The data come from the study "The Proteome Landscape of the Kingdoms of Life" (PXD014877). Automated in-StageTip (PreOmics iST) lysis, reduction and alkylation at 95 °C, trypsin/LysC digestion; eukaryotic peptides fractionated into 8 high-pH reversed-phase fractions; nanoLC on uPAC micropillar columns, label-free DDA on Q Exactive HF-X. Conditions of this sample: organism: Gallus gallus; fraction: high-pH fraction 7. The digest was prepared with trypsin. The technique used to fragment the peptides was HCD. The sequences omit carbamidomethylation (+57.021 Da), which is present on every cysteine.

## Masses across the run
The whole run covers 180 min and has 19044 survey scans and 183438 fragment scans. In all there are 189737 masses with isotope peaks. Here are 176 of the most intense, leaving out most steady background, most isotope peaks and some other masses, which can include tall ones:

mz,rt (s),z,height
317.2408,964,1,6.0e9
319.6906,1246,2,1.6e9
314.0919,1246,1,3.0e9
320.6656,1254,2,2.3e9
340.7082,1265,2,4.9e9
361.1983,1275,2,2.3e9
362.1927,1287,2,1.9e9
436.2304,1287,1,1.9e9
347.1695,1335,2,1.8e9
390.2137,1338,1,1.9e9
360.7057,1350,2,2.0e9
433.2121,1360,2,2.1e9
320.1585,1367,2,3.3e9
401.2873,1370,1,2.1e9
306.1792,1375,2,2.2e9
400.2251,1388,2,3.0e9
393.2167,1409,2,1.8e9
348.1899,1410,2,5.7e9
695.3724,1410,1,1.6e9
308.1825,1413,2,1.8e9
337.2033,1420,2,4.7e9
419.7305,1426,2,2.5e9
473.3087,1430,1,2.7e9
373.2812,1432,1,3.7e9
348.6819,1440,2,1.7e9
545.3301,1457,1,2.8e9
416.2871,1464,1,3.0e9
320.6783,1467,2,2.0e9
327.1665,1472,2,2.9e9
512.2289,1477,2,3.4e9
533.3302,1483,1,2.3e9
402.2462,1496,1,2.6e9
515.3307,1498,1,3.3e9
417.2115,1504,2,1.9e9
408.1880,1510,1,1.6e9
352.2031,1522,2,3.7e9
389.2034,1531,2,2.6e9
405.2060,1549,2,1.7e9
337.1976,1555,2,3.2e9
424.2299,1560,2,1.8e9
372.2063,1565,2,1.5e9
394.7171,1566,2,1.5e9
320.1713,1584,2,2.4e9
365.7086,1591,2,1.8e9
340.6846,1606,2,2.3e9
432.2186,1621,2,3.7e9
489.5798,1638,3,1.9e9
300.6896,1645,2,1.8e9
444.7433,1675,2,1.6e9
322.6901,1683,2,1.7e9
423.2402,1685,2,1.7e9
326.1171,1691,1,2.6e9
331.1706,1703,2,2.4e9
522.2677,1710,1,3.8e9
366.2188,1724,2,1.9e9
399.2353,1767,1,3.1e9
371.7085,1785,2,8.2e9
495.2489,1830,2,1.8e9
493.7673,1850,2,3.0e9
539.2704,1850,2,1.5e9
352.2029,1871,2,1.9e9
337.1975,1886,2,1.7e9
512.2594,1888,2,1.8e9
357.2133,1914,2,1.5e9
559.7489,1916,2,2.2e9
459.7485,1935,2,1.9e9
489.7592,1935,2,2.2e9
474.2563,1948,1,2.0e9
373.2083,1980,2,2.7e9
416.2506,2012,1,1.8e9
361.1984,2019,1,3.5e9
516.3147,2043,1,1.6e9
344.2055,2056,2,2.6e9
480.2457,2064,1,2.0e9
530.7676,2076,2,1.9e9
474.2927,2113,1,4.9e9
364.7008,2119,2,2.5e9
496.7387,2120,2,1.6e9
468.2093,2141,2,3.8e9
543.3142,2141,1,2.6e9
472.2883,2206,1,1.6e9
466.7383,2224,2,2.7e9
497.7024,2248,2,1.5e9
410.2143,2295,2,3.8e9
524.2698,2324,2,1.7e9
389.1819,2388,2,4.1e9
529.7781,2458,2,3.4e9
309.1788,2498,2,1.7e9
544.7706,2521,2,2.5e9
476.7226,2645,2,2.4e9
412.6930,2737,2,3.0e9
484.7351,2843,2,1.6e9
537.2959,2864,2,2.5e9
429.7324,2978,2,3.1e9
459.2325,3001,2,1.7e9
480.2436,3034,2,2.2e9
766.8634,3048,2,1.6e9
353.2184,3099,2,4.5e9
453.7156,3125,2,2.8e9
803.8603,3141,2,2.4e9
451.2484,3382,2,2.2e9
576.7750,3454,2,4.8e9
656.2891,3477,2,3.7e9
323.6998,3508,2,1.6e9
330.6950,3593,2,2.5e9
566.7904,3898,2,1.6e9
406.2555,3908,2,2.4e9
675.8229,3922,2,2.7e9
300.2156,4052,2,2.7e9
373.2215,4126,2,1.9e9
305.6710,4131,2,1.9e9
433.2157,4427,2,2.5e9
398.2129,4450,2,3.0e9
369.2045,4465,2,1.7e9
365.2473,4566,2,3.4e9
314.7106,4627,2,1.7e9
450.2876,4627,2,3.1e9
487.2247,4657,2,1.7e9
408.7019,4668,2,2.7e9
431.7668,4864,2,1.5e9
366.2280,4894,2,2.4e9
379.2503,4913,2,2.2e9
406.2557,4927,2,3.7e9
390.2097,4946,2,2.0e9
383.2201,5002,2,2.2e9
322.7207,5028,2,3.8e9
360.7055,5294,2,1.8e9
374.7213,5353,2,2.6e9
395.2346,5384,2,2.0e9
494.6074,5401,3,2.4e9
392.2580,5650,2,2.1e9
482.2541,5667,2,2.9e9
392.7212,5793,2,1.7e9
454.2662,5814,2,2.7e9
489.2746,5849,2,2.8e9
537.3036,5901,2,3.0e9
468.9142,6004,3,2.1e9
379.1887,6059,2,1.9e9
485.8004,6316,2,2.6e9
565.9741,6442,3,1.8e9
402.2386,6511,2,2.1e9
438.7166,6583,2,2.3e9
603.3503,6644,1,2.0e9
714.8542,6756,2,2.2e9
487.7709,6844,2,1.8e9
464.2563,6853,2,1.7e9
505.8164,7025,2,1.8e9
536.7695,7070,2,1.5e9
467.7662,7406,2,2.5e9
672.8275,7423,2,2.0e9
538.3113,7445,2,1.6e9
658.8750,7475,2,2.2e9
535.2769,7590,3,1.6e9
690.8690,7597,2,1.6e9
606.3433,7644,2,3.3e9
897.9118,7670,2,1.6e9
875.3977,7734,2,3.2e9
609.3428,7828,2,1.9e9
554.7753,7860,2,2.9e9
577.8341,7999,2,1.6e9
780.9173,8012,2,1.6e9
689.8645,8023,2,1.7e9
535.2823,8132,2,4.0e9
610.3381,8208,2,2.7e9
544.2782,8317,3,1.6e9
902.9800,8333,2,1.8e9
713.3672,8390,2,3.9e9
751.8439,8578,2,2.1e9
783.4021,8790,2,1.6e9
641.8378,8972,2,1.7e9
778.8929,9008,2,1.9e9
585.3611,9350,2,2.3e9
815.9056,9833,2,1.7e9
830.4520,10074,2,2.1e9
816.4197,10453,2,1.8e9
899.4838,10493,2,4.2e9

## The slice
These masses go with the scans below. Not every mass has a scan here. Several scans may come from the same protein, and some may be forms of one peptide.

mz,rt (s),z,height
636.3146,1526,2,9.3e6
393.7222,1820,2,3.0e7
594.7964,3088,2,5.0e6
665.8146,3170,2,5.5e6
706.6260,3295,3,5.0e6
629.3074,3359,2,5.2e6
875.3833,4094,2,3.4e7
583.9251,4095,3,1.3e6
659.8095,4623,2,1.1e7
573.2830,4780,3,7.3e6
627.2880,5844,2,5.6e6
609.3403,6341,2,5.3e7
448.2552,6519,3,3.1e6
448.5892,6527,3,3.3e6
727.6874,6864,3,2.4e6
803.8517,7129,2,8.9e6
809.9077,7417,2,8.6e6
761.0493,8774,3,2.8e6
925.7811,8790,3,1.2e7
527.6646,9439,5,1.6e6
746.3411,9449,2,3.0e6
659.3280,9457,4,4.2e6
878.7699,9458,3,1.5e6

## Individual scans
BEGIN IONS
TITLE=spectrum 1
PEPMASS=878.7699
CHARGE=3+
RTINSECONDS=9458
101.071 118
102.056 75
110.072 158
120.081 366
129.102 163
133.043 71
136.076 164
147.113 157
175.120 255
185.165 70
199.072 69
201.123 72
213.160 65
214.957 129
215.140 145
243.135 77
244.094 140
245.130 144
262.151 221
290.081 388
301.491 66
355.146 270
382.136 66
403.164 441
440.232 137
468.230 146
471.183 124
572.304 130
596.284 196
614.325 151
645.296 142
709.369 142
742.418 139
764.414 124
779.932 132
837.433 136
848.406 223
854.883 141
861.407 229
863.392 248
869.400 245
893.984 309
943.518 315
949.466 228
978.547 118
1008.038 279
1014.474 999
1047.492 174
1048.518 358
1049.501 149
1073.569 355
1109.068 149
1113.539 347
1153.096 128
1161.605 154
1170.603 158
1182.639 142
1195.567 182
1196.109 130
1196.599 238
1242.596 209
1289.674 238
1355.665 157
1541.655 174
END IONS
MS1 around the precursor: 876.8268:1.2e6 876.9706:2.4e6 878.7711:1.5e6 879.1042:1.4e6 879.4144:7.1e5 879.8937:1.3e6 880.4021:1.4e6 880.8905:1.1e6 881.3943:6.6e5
Peak assignments:
y(1) +R 175.12
y(5) 614.33
y(6) +K 742.42
y(8) +HV 978.55
y(14)++ 779.93
y(15)++ +D 837.43
y(16)++ +L 893.98
y(17)++ +V 943.52
y(18)++ +E 1008.04
y(19)++ +M 1073.57
y(20)++ +A 1109.07
y(22)++ +SS 1196.11
b(2) +EN 244.09
b(5)-H2O 471.18
a(1) 102.06
immonium H 110.07
Suggested sequence: ENSSAMEVLDSVAHSVHVKPDNLR
How sure: high
Protein: Ubiquitin carboxyl-terminal hydrolase 19 (USP19, A0A8V0ZMH9)

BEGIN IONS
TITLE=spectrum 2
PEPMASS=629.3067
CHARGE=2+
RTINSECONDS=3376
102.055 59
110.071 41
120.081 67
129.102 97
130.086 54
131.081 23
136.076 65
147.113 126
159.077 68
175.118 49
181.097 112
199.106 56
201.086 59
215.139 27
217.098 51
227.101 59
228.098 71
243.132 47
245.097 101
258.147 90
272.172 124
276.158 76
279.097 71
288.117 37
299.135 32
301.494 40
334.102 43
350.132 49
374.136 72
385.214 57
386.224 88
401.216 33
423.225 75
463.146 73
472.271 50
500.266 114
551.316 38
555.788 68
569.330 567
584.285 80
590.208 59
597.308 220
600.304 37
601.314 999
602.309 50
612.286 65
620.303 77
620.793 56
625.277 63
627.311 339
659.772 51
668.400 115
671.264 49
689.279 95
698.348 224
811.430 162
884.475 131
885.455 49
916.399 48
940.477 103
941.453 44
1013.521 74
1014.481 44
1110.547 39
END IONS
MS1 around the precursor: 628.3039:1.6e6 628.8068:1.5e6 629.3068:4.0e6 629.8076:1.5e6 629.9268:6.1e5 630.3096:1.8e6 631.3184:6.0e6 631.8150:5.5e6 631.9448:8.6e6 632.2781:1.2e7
Peak assignments:
y(1) +R 175.12
y(2) +P 272.17
y(3) +E 401.22
y(5) +PE 627.31
y(6) +A 698.35
y(7) +L 811.43
y(8) +E 940.48
b(2) +AS 159.08
y(11)-H2O++ 584.29
b(3)-H2O 228.10
b(4)-H2O 299.14
a(2) 131.08
parent-NH3++ 620.30
internal SAE 288.12
immonium E 102.06
Suggested sequence: ASSAELAPEEPR with an M+1 precursor
How sure: fairly high
Protein: Ubiquitin carboxyl-terminal hydrolase 19 (USP19, A0A8V0ZMH9)

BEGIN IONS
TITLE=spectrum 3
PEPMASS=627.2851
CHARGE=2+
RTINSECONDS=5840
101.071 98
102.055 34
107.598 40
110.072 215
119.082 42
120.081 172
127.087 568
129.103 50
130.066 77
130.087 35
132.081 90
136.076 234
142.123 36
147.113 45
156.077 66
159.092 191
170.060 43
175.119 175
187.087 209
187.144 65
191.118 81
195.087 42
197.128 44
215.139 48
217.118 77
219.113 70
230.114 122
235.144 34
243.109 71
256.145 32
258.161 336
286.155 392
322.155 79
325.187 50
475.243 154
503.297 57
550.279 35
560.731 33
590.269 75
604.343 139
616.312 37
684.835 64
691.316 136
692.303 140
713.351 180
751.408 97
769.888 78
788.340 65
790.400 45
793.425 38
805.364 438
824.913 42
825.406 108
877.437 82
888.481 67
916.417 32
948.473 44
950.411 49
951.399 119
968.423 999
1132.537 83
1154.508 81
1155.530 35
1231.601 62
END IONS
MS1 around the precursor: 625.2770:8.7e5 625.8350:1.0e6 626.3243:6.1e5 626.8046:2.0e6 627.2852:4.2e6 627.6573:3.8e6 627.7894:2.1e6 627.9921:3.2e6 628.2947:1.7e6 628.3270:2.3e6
Peak assignments:
y(1) +R 175.12
y(3) +NW 475.24
y(4) +D 590.27
y(5) +T 691.32
y(6) +N 805.36
y(7) +Y 968.42
y(8) +W 1154.51
b(2) +VW 286.16
y(6)-NH3 788.34
y(7)-H2O 950.41
y(7)-NH3 951.40
a(2) 258.16
immonium Y 136.08
immonium W 159.09
Suggested sequence: VWYNTDNWR
How sure: fairly high
Protein: DmX-like protein 1 (DMXL1, A0A8V0Y1L8)
Probably mixed in: LTQLGHVEDHFTSLQR, 3+, precursor 627.66. Ions: b(2) 215.14, y(4) 503.30, y(5) 604.34, y(6) 751.41, y(9) 1132.54, y(10) 1231.60

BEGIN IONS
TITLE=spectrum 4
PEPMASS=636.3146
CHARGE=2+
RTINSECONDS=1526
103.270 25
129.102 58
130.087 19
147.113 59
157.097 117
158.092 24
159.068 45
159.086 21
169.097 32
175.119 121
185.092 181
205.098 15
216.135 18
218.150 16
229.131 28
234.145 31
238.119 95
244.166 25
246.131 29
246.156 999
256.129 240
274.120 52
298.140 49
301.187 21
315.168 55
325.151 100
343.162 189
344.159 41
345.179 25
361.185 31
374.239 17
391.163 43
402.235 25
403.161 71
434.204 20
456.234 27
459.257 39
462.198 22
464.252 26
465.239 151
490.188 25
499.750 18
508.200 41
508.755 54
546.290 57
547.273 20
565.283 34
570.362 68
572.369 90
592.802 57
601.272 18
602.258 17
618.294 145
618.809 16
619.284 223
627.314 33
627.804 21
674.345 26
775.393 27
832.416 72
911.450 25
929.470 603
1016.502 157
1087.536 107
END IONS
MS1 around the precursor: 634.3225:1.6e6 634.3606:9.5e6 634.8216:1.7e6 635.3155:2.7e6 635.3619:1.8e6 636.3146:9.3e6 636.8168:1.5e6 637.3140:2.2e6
Peak assignments:
y(1) +K 147.11
y(2) +A 218.15
y(4) +PS 402.24
y(5) +G 459.26
y(6) +S 546.29
y(7) +Q 674.35
y(8) +T 775.39
y(9) +G 832.42
y(10) +P 929.47
y(10)++ 465.24
y(11) +S 1016.50
y(11)++ 508.76
y(12) +A 1087.54
y(13)++ +P 592.80
b(2) +SP 185.09
b(3) +A 256.13
b(4) +S 343.16
y(1)-H2O 129.10
y(1)-NH3 130.09
y(10)-H2O++ 456.23
y(11)-H2O++ 499.75
b(3)-H2O 238.12
b(4)-H2O 325.15
a(2) 157.10
a(4) 315.17
parent-H2O++ 627.31
parent-NH3++ 627.80
internal PA 169.10
Suggested sequence: SPASPGTQSGPSAK
How sure: high
Protein: Ubiquitin carboxyl-terminal hydrolase 19 (USP19, A0A8V0ZMH9)

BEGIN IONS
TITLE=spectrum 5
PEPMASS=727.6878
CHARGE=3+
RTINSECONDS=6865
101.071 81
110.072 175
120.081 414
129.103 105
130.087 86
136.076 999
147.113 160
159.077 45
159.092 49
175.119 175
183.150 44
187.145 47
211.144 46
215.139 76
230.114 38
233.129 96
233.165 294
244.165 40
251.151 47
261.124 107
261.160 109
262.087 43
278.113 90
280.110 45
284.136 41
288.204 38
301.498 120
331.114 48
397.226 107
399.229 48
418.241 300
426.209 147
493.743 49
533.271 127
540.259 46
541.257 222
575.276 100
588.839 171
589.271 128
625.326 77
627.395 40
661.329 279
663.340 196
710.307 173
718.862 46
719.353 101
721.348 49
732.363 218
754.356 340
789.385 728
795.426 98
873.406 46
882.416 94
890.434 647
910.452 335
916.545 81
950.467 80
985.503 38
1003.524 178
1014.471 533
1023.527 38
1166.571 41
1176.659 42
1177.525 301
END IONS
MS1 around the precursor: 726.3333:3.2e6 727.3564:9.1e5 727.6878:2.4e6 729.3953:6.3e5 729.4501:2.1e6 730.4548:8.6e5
Peak assignments:
y(1) +R 175.12
y(4) +GSV 418.24
y(5) +D 533.27
y(6) +Q 661.33
y(7) +A 732.36
y(8) +G 789.39
y(9) +T 890.43
y(10) +L 1003.52
y(11) +Y 1166.57
b(7) 754.36
b(8)++ +P 426.21
b(9) +Y 1014.47
b(10) +Y 1177.53
b(10)++ 589.27
y(9)-NH3 873.41
y(10)-H2O 985.50
y(11)-NH3++ 575.28
parent-H2O+++ 721.35
internal AS 159.08
internal LP-CO 183.15
internal TL-CO 187.15
internal LP 211.14
internal TL 215.14
internal TGA 230.11
internal PY-CO 233.13
internal PY 261.12
immonium Q 101.07
immonium H 110.07
immonium Y 136.08
Suggested sequence: M[Oxidation]ASHPTLPYYLTGAQDGSVR with an M+1 precursor
How sure: high
Protein: DmX-like protein 1 (DMXL1, A0A8V0Y1L8)

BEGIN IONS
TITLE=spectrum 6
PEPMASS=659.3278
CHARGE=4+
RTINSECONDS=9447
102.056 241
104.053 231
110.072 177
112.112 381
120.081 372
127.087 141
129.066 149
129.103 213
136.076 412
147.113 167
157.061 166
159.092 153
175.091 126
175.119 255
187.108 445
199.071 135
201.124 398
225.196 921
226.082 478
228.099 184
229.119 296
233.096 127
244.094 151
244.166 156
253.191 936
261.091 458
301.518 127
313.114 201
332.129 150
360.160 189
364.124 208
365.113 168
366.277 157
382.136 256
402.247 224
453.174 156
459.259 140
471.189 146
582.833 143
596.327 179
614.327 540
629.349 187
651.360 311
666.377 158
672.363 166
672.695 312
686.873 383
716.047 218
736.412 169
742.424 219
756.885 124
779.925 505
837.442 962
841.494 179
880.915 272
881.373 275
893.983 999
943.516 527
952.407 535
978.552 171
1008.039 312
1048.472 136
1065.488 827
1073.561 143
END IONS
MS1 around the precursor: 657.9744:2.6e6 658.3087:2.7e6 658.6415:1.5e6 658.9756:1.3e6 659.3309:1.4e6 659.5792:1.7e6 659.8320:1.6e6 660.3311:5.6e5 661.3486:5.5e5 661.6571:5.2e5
The same neutral mass as scan 1, at another charge and at about the same time. Recurring here: that scan's y(6), y(8), y(14)++, y(15)++, y(16)++, y(17)++, y(18)++ and y(19)++.
Peak assignments:
y(1) +R 175.12
y(3) +NL 402.25
y(5) +PD 614.33
y(6) +K 742.42
y(7) +V 841.49
y(8) +H 978.55
y(10)++ +SV 582.83
y(11)++ +H 651.36
y(12)++ +A 686.87
y(13)++ +V 736.41
y(14)++ +S 779.93
y(15)++ +D 837.44
y(16)++ +L 893.98
y(16)+++ 596.33
y(17)++ +V 943.52
y(17)+++ 629.35
y(18)++ +E 1008.04
y(18)+++ 672.36
y(19)++ +M 1073.56
y(19)+++ 716.05
b(2) +EN 244.09
b(2)-H2O 226.08
b(3)-H2O 313.11
b(5)-H2O 471.19
a(1) 102.06
internal SV 187.11
internal EV-CO 201.12
internal EV 229.12
internal ME-CO 233.10
internal ME 261.09
internal AME 332.13
internal MEV 360.16
immonium M 104.05
immonium H 110.07
y(18)+++ 13C 672.70
Suggested sequence: ENSSAMEVLDSVAHSVHVKPDNLR
How sure: high
Protein: Ubiquitin carboxyl-terminal hydrolase 19 (USP19, A0A8V0ZMH9)

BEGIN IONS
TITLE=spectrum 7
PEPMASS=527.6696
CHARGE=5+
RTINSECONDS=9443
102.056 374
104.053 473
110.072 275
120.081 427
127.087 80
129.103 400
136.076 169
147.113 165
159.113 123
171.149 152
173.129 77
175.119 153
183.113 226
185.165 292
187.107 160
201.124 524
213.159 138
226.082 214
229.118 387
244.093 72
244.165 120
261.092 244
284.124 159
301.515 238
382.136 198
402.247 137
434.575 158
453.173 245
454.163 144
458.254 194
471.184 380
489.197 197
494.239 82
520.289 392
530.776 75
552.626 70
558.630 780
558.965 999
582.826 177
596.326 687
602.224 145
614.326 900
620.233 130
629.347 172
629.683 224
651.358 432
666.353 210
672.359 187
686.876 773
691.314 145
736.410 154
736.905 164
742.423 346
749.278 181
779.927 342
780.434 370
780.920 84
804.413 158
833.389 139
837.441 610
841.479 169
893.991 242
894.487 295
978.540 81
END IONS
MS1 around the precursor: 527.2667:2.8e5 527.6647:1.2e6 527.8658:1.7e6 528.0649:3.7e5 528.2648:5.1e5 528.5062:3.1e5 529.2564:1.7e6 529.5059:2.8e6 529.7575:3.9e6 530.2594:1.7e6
Same neutral mass as scan 1, at another charge and at about the same time. Recurring here: scan 1's b(2), y(1), y(5), y(6), y(8), y(14)++, y(15)++ and y(16)++.
Peak assignments:
y(1) +R 175.12
y(3) +NL 402.25
y(5) +PD 614.33
y(6) +K 742.42
y(7) +V 841.48
y(8) +H 978.54
y(10)++ +SV 582.83
y(11)++ +H 651.36
y(11)+++ 434.58
y(12)++ +A 686.88
y(12)+++ 458.25
y(13)++ +V 736.41
y(14)++ +S 779.93
y(14)+++ 520.29
y(15)++ +D 837.44
y(15)+++ 558.63
y(16)++ +L 893.99
y(16)+++ 596.33
y(17)+++ +V 629.35
y(18)+++ +E 672.36
b(2) +EN 244.09
b(5) +SSA 489.20
b(6) +M 620.23
b(7) +E 749.28
b(2)-H2O 226.08
b(5)-H2O 471.18
b(6)-H2O 602.22
a(1) 102.06
internal SV-CO 159.11
internal VL-CO 185.17
internal SV 187.11
internal EV-CO 201.12
internal VL 213.16
internal EV 229.12
internal ME 261.09
immonium M 104.05
immonium H 110.07
y(15)+++ 13C 558.97
y(17)+++ 13C 629.68
y(13)++ 13C 736.91
y(14)++ 13C 780.43
y(16)++ 13C 894.49
Suggested sequence: ENSSAMEVLDSVAHSVHVKPDNLR
How sure: fairly high
Protein: Ubiquitin carboxyl-terminal hydrolase 19 (USP19, A0A8V0ZMH9)

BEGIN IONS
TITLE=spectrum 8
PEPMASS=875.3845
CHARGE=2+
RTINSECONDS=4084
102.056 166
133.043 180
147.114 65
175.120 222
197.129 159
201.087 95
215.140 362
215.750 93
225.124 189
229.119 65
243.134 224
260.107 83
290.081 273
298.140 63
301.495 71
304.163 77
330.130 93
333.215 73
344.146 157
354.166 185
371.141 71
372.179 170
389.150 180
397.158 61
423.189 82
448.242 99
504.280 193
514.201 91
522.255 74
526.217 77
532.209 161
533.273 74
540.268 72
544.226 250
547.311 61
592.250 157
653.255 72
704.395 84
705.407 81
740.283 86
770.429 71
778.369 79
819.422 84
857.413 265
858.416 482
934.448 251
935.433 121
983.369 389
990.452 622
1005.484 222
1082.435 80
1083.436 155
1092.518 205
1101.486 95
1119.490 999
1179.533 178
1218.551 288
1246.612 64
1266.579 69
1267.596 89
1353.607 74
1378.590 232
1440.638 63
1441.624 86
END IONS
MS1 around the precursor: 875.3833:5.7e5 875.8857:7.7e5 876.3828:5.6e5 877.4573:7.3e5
Peak assignments:
y(1) +R 175.12
y(5) 533.27
y(8) +SSA 778.37
y(10) +DP 990.45
y(11) +E 1119.49
y(12) +V 1218.55
y(13) +C 1378.59
b(2) +EL 243.13
b(3) +E 372.18
b(4) +C 532.21
y(9)-H2O 857.41
y(11)-H2O 1101.49
b(2)-H2O 225.12
b(3)-H2O 354.17
b(4)-H2O 514.20
a(1) 102.06
a(2) 215.14
internal EA 201.09
internal VE 229.12
internal CV 260.11
internal EC 290.08
internal VED 344.15
internal ECV-H2O 371.14
internal ECV 389.15
immonium C(cam) 133.04
Suggested sequence: ELECVEDPSSASEAAR
How sure: high
Protein: Ubiquitin carboxyl-terminal hydrolase 19 (USP19, A0A8V0ZMH9)

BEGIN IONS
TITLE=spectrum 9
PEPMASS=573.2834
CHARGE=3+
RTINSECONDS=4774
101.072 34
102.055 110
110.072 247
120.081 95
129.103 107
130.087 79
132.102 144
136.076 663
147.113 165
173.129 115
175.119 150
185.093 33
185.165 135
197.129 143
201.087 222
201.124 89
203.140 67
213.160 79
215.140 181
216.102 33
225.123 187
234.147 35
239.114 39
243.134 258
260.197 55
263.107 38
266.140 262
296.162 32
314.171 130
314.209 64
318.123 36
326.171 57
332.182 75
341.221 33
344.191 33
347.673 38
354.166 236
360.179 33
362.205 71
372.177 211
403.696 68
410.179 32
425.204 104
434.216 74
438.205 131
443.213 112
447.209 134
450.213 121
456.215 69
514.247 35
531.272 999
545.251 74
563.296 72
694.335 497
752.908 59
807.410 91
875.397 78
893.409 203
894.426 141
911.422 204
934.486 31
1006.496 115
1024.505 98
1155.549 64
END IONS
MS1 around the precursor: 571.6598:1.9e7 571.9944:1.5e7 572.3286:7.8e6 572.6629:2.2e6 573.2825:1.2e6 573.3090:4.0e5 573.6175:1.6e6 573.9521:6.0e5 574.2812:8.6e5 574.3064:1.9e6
Peak assignments:
y(1) +R 175.12
y(3) +VC 434.22
y(4) +P 531.27
y(4)++ 266.14
y(5) +Y 694.34
y(5)++ 347.67
y(10) 1155.55
b(2) +PS 185.09
b(5) +AGH 450.21
b(6) +L 563.30
b(10) 911.42
b(10)++ 456.22
b(11) +I 1024.51
y(2)-NH3 318.12
y(4)-NH3 514.25
b(8)-H2O++ 360.18
b(9)-H2O++ 403.70
b(10)-H2O 893.41
b(10)-H2O++ 447.21
b(11)-H2O 1006.50
internal LS-CO 173.13
internal PV 197.13
internal LS 201.12
immonium H 110.07
immonium Y 136.08
Suggested sequence: PSAGHLSSSSIYPVCR
How sure: high
Protein: DmX-like protein 1 (DMXL1, A0A8V0Y1L8)

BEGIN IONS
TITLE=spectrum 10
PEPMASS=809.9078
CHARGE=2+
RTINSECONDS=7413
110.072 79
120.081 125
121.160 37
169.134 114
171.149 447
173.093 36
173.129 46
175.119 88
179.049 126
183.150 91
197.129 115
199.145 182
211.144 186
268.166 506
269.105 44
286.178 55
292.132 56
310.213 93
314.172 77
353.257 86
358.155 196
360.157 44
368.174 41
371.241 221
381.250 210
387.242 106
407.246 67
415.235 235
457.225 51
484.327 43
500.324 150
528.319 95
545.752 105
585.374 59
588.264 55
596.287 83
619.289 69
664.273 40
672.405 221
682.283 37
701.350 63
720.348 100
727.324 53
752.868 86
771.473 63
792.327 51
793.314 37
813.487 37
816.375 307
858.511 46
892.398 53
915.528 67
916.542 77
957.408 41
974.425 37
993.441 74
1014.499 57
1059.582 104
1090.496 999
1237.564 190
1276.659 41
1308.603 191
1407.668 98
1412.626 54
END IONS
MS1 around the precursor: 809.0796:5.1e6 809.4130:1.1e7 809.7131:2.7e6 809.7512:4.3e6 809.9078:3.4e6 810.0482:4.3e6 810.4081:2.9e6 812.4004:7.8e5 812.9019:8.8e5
Peak assignments:
y(1) +R 175.12
y(6) 720.35
y(8) +GD 892.40
y(9) +T 993.44
y(10) +P 1090.50
y(10)++ 545.75
y(11) +F 1237.56
y(11)++ 619.29
y(12) +A 1308.60
y(13) +V 1407.67
y(14)++ +P 752.87
b(2) +IP 211.14
b(3) +V 310.21
b(4) +A 381.25
b(5) +F 528.32
a(2) 183.15
a(4) 353.26
a(5) 500.32
internal PVA 268.17
internal PVAF 415.24
immonium F 120.08
Suggested sequence: IPVAFPTGDANSLCR with an M+1 precursor
How sure: high
Protein: DmX-like protein 1 (DMXL1, A0A8V0Y1L8)

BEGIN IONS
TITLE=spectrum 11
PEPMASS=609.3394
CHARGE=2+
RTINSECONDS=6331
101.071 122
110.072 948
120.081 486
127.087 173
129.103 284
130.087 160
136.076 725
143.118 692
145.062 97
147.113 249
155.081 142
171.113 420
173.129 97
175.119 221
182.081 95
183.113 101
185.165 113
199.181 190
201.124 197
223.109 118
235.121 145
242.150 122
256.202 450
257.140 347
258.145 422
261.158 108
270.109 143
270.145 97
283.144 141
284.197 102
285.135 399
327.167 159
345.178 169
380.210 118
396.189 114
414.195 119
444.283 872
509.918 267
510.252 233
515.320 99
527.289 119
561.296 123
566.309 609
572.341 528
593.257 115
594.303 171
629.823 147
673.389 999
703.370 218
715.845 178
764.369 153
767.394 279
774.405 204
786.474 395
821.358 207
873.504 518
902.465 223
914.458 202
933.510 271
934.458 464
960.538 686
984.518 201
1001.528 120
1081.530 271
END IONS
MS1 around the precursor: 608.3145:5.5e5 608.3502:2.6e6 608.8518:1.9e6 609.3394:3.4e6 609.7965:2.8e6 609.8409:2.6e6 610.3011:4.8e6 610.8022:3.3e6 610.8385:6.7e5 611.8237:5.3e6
Peak assignments:
y(1) +K 147.11
y(4) +PSL 444.28
y(5) +A 515.32
y(6) +G 572.34
y(7) +T 673.39
y(8) +L 786.47
y(9) +S 873.50
y(10) +S 960.54
b(2) +SG 145.06
b(3) +L 258.15
b(4) +S 345.18
b(8) 703.37
b(9) +A 774.41
y(1)-H2O 129.10
y(1)-NH3 130.09
b(4)-H2O 327.17
b(5)-H2O 414.20
b(6)-H2O 527.29
Suggested sequence: SGLSSLTGAPSLK
How sure: high
Protein: Centrosomal protein 43 (FGFR1OP, F1P288)

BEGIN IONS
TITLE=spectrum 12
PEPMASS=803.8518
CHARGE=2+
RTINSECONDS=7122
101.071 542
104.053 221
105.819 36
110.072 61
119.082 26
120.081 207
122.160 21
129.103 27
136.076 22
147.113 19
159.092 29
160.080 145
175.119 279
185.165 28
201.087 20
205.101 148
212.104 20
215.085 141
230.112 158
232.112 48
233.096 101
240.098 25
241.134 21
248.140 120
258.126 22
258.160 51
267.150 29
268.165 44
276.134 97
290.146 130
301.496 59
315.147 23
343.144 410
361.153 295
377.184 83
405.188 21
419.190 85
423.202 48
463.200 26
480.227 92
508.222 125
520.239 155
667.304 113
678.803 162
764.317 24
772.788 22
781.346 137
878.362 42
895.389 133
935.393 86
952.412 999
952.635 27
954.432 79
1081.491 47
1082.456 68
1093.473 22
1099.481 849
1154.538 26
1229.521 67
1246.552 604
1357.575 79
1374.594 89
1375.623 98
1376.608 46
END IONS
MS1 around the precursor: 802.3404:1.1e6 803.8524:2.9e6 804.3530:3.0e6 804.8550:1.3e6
Peak assignments:
y(1) +R 175.12
y(2) +D 290.15
y(3) +E 419.19
y(4) +T 520.24
y(5) +F 667.30
y(6) +N 781.35
y(7) +N 895.39
y(8) +G 952.41
y(9) +F 1099.48
y(10) +F 1246.55
y(11) +Q 1374.59
b(2) +MT 233.10
b(3) +Q 361.15
b(4) +F 508.22
y(6)-NH3 764.32
y(7)-NH3 878.36
y(8)-NH3 935.39
y(9)-NH3 1082.46
y(10)-NH3 1229.52
y(11)-NH3 1357.58
y(11)-H2O++ 678.80
b(2)-H2O 215.09
b(3)-H2O 343.14
a(2) 205.10
a(4) 480.23
internal TQ-H2O 212.10
internal TQ 230.11
internal QF-CO 248.14
internal QF 276.13
internal TQF 377.18
internal QFF 423.20
immonium Q 101.07
immonium M 104.05
immonium F 120.08
Suggested sequence: MTQFFGNNFTEDR
How sure: high
Protein: DmX-like protein 1 (DMXL1, A0A8V0Y1L8)

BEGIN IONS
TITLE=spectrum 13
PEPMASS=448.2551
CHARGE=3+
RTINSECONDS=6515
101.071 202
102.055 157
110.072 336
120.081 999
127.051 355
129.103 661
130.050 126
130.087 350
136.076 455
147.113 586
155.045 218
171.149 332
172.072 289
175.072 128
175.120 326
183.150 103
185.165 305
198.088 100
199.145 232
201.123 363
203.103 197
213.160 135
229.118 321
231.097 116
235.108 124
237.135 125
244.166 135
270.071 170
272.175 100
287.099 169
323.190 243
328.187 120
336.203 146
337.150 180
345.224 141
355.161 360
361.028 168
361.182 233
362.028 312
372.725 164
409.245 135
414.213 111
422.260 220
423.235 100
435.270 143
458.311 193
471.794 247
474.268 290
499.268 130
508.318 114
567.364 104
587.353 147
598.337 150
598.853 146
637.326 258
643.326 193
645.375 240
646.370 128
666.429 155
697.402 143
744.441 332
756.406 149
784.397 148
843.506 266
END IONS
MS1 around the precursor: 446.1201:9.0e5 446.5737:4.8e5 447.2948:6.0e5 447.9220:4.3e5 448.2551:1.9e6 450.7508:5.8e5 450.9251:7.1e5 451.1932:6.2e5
Peak assignments:
y(1) +K 147.11
y(3) +YV 409.25
y(4) +V 508.32
y(5) +H 645.38
y(5)++ 323.19
y(6) +V 744.44
y(6)++ 372.73
y(7) +V 843.51
y(7)++ 422.26
y(8)++ +V 471.79
b(2) +GN 172.07
b(3) +D 287.10
y(1)-H2O 129.10
y(1)-NH3 130.09
b(2)-NH3 155.05
b(3)-NH3 270.07
internal DLV 328.19
internal VVH 336.20
internal VVVH 435.27
internal VHVY 499.27
immonium H 110.07
immonium Y 136.08
Suggested sequence: GNDLVVVHVYVK with an M+1 precursor
How sure: high
Protein: Ubiquitin carboxyl-terminal hydrolase 19 (USP19, A0A8V0ZMH9)

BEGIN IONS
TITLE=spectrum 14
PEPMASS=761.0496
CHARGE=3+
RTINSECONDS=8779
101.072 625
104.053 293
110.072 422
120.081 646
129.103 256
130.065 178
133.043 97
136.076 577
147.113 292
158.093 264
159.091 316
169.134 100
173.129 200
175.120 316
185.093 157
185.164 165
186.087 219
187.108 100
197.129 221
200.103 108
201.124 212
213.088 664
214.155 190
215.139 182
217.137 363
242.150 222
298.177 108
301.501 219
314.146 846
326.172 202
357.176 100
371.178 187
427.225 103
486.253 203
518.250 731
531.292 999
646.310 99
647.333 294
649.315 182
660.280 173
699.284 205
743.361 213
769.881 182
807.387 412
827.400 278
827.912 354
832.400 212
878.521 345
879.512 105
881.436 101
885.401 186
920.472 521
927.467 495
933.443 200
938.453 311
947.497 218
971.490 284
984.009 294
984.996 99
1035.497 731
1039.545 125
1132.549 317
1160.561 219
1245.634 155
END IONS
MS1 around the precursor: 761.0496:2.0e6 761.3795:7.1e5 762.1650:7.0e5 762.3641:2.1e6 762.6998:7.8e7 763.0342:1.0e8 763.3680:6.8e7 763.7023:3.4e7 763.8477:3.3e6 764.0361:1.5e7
Peak assignments:
y(1) +R 175.12
y(5) 531.29
y(6) +D 646.31
y(7) +W 832.40
y(8) +T 933.44
y(10) +NL 1160.56
y(11)++ +H 649.32
y(14)++ +GIA 769.88
y(15)++ +D 827.40
y(17)++ +SL 927.47
y(18)++ +I 984.01
b(2) +NA 186.09
b(3) +Q 314.15
b(4) +I 427.23
a(2) 158.09
internal GIA 242.15
internal DGIA 357.18
immonium Q 101.07
immonium H 110.07
immonium W 159.09
Suggested sequence: NAQISLDGIAHNLTWDPTGTR with an M+1 precursor
How sure: high
Protein: DmX-like protein 1 (DMXL1, A0A8V0Y1L8)

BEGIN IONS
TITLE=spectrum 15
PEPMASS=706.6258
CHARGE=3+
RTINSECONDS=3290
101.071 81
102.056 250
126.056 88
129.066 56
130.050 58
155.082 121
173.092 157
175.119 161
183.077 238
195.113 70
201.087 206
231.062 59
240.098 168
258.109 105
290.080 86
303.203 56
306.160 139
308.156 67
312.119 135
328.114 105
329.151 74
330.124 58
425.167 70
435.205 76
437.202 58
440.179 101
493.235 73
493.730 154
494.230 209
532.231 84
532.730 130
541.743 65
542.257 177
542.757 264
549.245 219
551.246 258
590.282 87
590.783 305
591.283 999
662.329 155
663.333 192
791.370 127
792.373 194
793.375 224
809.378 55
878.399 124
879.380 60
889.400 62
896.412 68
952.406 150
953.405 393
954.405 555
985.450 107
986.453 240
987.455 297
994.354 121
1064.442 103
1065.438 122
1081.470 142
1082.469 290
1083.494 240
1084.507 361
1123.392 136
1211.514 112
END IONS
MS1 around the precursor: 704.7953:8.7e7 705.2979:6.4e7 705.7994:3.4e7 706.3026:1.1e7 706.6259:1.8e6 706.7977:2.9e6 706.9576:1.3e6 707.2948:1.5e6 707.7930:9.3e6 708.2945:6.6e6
Peak assignments:
y(8) 994.35
y(9) +E 1123.39
b(8) 809.38
b(9) +S 896.41
b(6)-H2O 591.28
b(7)-H2O 662.33
b(8)-H2O 791.37
b(9)-H2O 878.40
immonium E 102.06
Suggested sequence: THSPVSAESVEDDEDEDEK
How sure: low
Protein: Ubiquitin carboxyl-terminal hydrolase 19 (USP19, A0A8V0ZMH9), if the peptide is right

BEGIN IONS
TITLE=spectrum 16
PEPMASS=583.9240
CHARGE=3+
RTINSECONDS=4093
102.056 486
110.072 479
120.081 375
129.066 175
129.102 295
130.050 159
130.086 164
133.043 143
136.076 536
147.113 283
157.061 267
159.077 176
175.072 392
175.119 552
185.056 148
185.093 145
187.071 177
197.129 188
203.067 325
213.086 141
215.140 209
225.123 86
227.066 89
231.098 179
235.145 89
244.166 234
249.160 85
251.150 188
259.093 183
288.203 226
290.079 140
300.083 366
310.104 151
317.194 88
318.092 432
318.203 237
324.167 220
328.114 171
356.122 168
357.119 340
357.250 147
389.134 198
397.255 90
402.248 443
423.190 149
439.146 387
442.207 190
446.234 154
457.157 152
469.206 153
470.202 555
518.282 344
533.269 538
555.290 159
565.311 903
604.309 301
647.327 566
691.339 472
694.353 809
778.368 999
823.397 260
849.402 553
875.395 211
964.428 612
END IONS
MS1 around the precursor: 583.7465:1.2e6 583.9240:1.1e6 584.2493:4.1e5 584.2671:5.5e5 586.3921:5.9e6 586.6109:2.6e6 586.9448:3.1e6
The same neutral mass as scan 8, in a different charge state and at about the same time. Shared peaks include scan 8's y(1), y(5) and y(8).
Peak assignments:
y(1) +R 175.12
y(3) +AA 317.19
y(4) +E 446.23
y(5) +S 533.27
y(6) +A 604.31
y(7) +S 691.34
y(8) +S 778.37
b(2)-H2O 225.12
a(1) 102.06
a(2) 215.14
immonium C(cam) 133.04
Suggested sequence: ELECVEDPSSASEAAR
How sure: fairly high
Protein: Ubiquitin carboxyl-terminal hydrolase 19 (USP19, A0A8V0ZMH9)

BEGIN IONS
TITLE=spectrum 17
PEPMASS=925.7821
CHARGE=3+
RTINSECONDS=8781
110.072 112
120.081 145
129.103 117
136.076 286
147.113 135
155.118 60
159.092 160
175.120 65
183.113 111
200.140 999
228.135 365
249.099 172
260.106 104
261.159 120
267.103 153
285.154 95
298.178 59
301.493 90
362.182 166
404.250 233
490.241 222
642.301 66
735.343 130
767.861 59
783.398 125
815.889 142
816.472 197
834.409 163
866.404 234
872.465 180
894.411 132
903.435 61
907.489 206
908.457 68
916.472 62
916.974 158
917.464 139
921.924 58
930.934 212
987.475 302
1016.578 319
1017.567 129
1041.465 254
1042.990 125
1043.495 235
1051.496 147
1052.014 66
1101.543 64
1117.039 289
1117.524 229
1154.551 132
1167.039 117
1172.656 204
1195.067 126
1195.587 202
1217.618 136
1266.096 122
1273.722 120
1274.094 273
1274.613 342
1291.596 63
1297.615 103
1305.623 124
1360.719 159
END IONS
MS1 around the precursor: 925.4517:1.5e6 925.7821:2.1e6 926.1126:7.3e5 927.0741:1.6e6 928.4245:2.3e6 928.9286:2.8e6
Peak assignments:
y(1) +K 147.11
y(4) +GTV 404.25
y(9) 894.41
y(10) +F 1041.47
y(11) +I 1154.55
y(12) +H 1291.60
y(16)++ 815.89
y(17)++ +T 866.40
y(18)++ +E 930.93
y(19)++ +I 987.48
y(20)++ +Q 1051.50
y(21)++ +M 1117.04
y(23)++ +GV 1195.07
y(25)++ +GT 1274.09
b(2) +NI 228.14
b(3) +G 285.15
y(1)-H2O 129.10
y(18)-H2O++ 921.92
y(20)-NH3++ 1042.99
b(26)-H2O++ 1305.62
a(2) 200.14
internal MQ 260.11
internal IF 261.16
immonium H 110.07
immonium F 120.08
y(20)-NH3++ 13C 1043.50
Suggested sequence: NIGTGVMQIETGPANHIFSCGADGTVK with an M+1 precursor
How sure: high
Protein: DmX-like protein 1 (DMXL1, A0A8V0Y1L8)

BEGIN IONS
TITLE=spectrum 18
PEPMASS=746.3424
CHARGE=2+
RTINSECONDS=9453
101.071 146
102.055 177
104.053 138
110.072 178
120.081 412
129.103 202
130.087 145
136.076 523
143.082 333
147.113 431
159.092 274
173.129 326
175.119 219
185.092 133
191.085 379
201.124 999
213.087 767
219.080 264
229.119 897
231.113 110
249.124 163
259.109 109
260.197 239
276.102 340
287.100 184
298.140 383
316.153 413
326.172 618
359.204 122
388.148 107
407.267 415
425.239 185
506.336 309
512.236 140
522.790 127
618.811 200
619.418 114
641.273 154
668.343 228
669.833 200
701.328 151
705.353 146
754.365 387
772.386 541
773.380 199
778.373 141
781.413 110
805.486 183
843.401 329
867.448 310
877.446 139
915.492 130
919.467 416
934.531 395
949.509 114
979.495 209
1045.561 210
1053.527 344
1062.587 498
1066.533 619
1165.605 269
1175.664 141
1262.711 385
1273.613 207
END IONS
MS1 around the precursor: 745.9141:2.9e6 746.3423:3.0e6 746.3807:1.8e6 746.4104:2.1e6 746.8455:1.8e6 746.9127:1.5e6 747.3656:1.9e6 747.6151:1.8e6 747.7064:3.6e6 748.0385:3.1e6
Peak assignments:
y(1) +K 147.11
y(4) +DYS 512.24
y(5) +E 641.27
y(6) +L 754.37
y(7) +I 867.45
y(8) +W 1053.53
y(10) +GY 1273.61
b(2) +SM 219.08
b(3) +G 276.10
y(1)-H2O 129.10
y(1)-NH3 130.09
a(2) 191.09
immonium E 102.06
immonium M 104.05
immonium Y 136.08
immonium W 159.09
Suggested sequence: SMGYWILEDYSK
How sure: high
Protein: DmX-like protein 1 (DMXL1, A0A8V0Y1L8)

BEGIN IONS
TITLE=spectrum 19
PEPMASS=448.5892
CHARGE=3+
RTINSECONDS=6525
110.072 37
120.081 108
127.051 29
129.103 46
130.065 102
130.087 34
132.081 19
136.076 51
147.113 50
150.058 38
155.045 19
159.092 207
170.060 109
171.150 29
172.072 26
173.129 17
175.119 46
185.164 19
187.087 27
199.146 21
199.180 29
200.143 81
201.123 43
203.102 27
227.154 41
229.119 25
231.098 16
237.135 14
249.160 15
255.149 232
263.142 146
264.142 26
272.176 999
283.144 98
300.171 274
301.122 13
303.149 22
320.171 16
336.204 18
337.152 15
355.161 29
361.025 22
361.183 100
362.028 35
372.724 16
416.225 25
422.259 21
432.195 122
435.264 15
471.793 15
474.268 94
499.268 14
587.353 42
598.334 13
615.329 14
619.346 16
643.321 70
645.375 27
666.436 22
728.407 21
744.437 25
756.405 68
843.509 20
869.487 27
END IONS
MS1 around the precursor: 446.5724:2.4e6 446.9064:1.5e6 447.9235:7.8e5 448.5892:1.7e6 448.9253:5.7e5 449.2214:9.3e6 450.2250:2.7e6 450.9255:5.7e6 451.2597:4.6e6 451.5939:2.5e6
Peak assignments:
y(1) +K 147.11
y(5) 645.38
y(6) +V 744.44
y(6)++ 372.72
y(7) +V 843.51
y(7)++ 422.26
y(8)++ +V 471.79
b(2) +GN 172.07
b(11)++ 598.33
y(1)-H2O 129.10
y(1)-NH3 130.09
b(2)-NH3 155.05
immonium H 110.07
immonium Y 136.08
Suggested sequence: GNDLVVVHVYVK with an M+2 precursor
How sure: medium
Protein: Ubiquitin carboxyl-terminal hydrolase 19 (USP19, A0A8V0ZMH9), if the peptide is right

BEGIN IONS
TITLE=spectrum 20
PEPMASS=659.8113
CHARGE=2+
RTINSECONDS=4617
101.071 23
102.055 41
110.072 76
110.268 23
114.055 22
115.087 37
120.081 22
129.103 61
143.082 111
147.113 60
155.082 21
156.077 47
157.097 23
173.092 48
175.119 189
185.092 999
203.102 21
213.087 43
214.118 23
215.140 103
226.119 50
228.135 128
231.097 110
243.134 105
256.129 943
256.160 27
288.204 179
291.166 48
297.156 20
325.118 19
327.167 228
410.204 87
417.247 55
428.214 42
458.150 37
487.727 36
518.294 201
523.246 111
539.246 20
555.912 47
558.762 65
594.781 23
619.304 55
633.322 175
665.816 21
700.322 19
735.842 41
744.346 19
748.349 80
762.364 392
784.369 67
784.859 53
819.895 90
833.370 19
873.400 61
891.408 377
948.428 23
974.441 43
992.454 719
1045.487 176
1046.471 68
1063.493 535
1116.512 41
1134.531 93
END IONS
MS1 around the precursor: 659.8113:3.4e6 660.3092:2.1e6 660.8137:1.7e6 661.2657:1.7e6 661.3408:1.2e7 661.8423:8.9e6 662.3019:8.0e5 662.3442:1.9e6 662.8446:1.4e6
Peak assignments:
y(1) +R 175.12
y(2) +L 288.20
y(3) +E 417.25
y(4) +T 518.29
y(5) +D 633.32
y(6) +E 762.36
y(7) +E 891.41
y(8) +T 992.45
y(9) +A 1063.49
y(10) +A 1134.53
b(1) +[Acetyl]-A 114.06
b(2) +A 185.09
b(3) +A 256.13
b(4) +A 327.17
b(5) +T 428.21
y(7)-H2O 873.40
y(8)-H2O 974.44
y(8)-H2O++ 487.73
y(9)-H2O 1045.49
y(9)-NH3 1046.47
y(9)-H2O++ 523.25
y(10)-H2O 1116.51
y(10)-H2O++ 558.76
b(5)-H2O 410.20
b(6)-H2O 539.25
a(2) 157.10
a(3) 228.14
internal AA-CO 115.09
internal AA 143.08
internal AT-H2O 155.08
internal AT 173.09
internal TE-CO 203.10
internal TE-H2O 213.09
internal AAA 214.12
internal EL-CO 215.14
internal TE 231.10
internal EL 243.13
immonium E 102.06
Suggested sequence: [Acetyl]-AAAATEEDTELR
How sure: high
Protein: Centrosomal protein 43 (FGFR1OP, F1P288)

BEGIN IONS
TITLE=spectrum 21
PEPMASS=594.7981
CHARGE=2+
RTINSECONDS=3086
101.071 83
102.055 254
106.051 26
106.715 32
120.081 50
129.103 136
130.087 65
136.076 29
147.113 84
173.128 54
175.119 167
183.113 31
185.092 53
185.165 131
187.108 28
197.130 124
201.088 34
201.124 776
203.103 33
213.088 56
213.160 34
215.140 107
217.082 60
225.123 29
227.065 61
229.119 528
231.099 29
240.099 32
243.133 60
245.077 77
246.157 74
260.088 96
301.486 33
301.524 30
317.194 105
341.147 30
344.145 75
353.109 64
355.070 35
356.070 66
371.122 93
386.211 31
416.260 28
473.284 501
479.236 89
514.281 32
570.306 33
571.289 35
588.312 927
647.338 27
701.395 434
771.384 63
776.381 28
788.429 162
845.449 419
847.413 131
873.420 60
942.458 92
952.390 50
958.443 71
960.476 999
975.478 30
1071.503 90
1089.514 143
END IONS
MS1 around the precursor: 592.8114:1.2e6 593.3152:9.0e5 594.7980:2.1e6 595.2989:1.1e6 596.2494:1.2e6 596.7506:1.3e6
Peak assignments:
y(1) +R 175.12
y(2) +A 246.16
y(3) +A 317.19
y(4) +V 416.26
y(5) +G 473.28
y(6) +D 588.31
y(7) +L 701.40
y(8) +S 788.43
y(9) +G 845.45
y(10) +D 960.48
y(11) +E 1089.51
b(2) +VE 229.12
b(3) +D 344.15
y(6)-H2O 570.31
y(6)-NH3 571.29
y(10)-H2O 942.46
y(11)-H2O 1071.50
a(2) 201.12
internal ED-CO 217.08
internal ED-H2O 227.07
internal ED 245.08
internal DGS 260.09
immonium E 102.06
Suggested sequence: VEDGSLDGVAAR
How sure: high
Protein: Ubiquitin carboxyl-terminal hydrolase 19 (USP19, A0A8V0ZMH9)

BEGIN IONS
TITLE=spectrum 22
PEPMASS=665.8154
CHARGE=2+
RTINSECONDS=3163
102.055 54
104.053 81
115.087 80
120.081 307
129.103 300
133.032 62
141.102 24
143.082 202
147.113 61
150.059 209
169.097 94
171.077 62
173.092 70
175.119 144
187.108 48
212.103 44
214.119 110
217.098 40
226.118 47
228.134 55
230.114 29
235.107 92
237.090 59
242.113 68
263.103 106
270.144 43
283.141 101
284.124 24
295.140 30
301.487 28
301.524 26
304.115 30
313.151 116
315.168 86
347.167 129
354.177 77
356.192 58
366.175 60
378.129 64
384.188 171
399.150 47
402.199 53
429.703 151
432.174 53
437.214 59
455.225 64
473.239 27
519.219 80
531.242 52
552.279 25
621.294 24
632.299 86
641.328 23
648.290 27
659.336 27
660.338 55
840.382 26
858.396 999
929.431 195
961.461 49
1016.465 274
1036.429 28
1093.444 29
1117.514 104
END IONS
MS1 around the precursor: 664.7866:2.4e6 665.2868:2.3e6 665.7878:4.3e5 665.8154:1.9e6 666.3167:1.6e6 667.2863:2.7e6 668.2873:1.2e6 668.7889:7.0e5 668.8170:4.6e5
Peak assignments:
y(1) +R 175.12
y(3) +GD 347.17
y(5) +GD 519.22
y(6) +L 632.30
y(8) +PE 858.40
y(8)++ 429.70
y(9) +A 929.43
y(10) +S 1016.47
y(11) +T 1117.51
b(2) +AA 143.08
b(3) +A 214.12
b(4) +T 315.17
b(5) +S 402.20
b(6) +A 473.24
y(8)-H2O 840.38
y(13)-H2O++ 621.29
b(5)-H2O 384.19
b(6)-H2O 455.23
b(7)-H2O 552.28
a(2) 115.09
internal AP-CO 141.10
internal AP 169.10
internal AT 173.09
immonium E 102.06
Suggested sequence: AAATSAPELGDGDR
How sure: high
Protein: Ubiquitin carboxyl-terminal hydrolase 19 (USP19, A0A8V0ZMH9)

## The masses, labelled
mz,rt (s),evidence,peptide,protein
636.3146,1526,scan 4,SPASPGTQSGPSAK,USP19
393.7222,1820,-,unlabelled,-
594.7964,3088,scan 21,VEDGSLDGVAAR,USP19
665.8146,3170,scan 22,AAATSAPELGDGDR,USP19
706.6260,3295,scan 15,THSPVSAESVEDDEDEDEK (uncertain),"USP19, if the peptide is right"
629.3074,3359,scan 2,ASSAELAPEEPR with an M+1 precursor,USP19
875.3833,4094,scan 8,ELECVEDPSSASEAAR,USP19
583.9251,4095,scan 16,ELECVEDPSSASEAAR,USP19
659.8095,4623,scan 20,[Acetyl]-AAAATEEDTELR,FGFR1OP
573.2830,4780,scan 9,PSAGHLSSSSIYPVCR,DMXL1
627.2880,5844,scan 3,VWYNTDNWR,DMXL1
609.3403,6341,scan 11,SGLSSLTGAPSLK,FGFR1OP
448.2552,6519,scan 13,GNDLVVVHVYVK with an M+1 precursor,USP19
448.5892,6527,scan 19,GNDLVVVHVYVK with an M+2 precursor (uncertain),"USP19, if the peptide is right"
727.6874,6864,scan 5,M[Oxidation]ASHPTLPYYLTGAQDGSVR with an M+1 precursor,DMXL1
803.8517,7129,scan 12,MTQFFGNNFTEDR,DMXL1
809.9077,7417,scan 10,IPVAFPTGDANSLCR with an M+1 precursor,DMXL1
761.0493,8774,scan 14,NAQISLDGIAHNLTWDPTGTR with an M+1 precursor,DMXL1
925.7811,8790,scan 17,NIGTGVMQIETGPANHIFSCGADGTVK with an M+1 precursor,DMXL1
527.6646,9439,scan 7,ENSSAMEVLDSVAHSVHVKPDNLR,USP19
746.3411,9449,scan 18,SMGYWILEDYSK,DMXL1
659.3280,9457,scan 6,ENSSAMEVLDSVAHSVHVKPDNLR,USP19
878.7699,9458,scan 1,ENSSAMEVLDSVAHSVHVKPDNLR,USP19

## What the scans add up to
- Scans 1, 2, 4, 6, 7, 8, 13, 16, 21 and 22: 7 peptides of Ubiquitin carboxyl-terminal hydrolase 19 (USP19, A0A8V0ZMH9). These scans cover residues 167-178, 208-221, 387-398, 528-539, 802-825, 999-1012 and 1152-1167 of its 1434 residues. Scans 15 and 19 may belong here too.
- Scans 3, 5, 9, 10, 12, 14, 17 and 18: 8 peptides of DmX-like protein 1 (DMXL1, A0A8V0Y1L8). These scans cover residues 106-126, 195-203, 527-541, 965-980, 1666-1678, 1773-1784, 2801-2820 and 3029-3055 of its 3078 residues.
- Scans 11 and 20: 2 peptides of Centrosomal protein 43 (FGFR1OP, F1P288). These scans cover residues 2-13 and 262-274 of its 369 residues.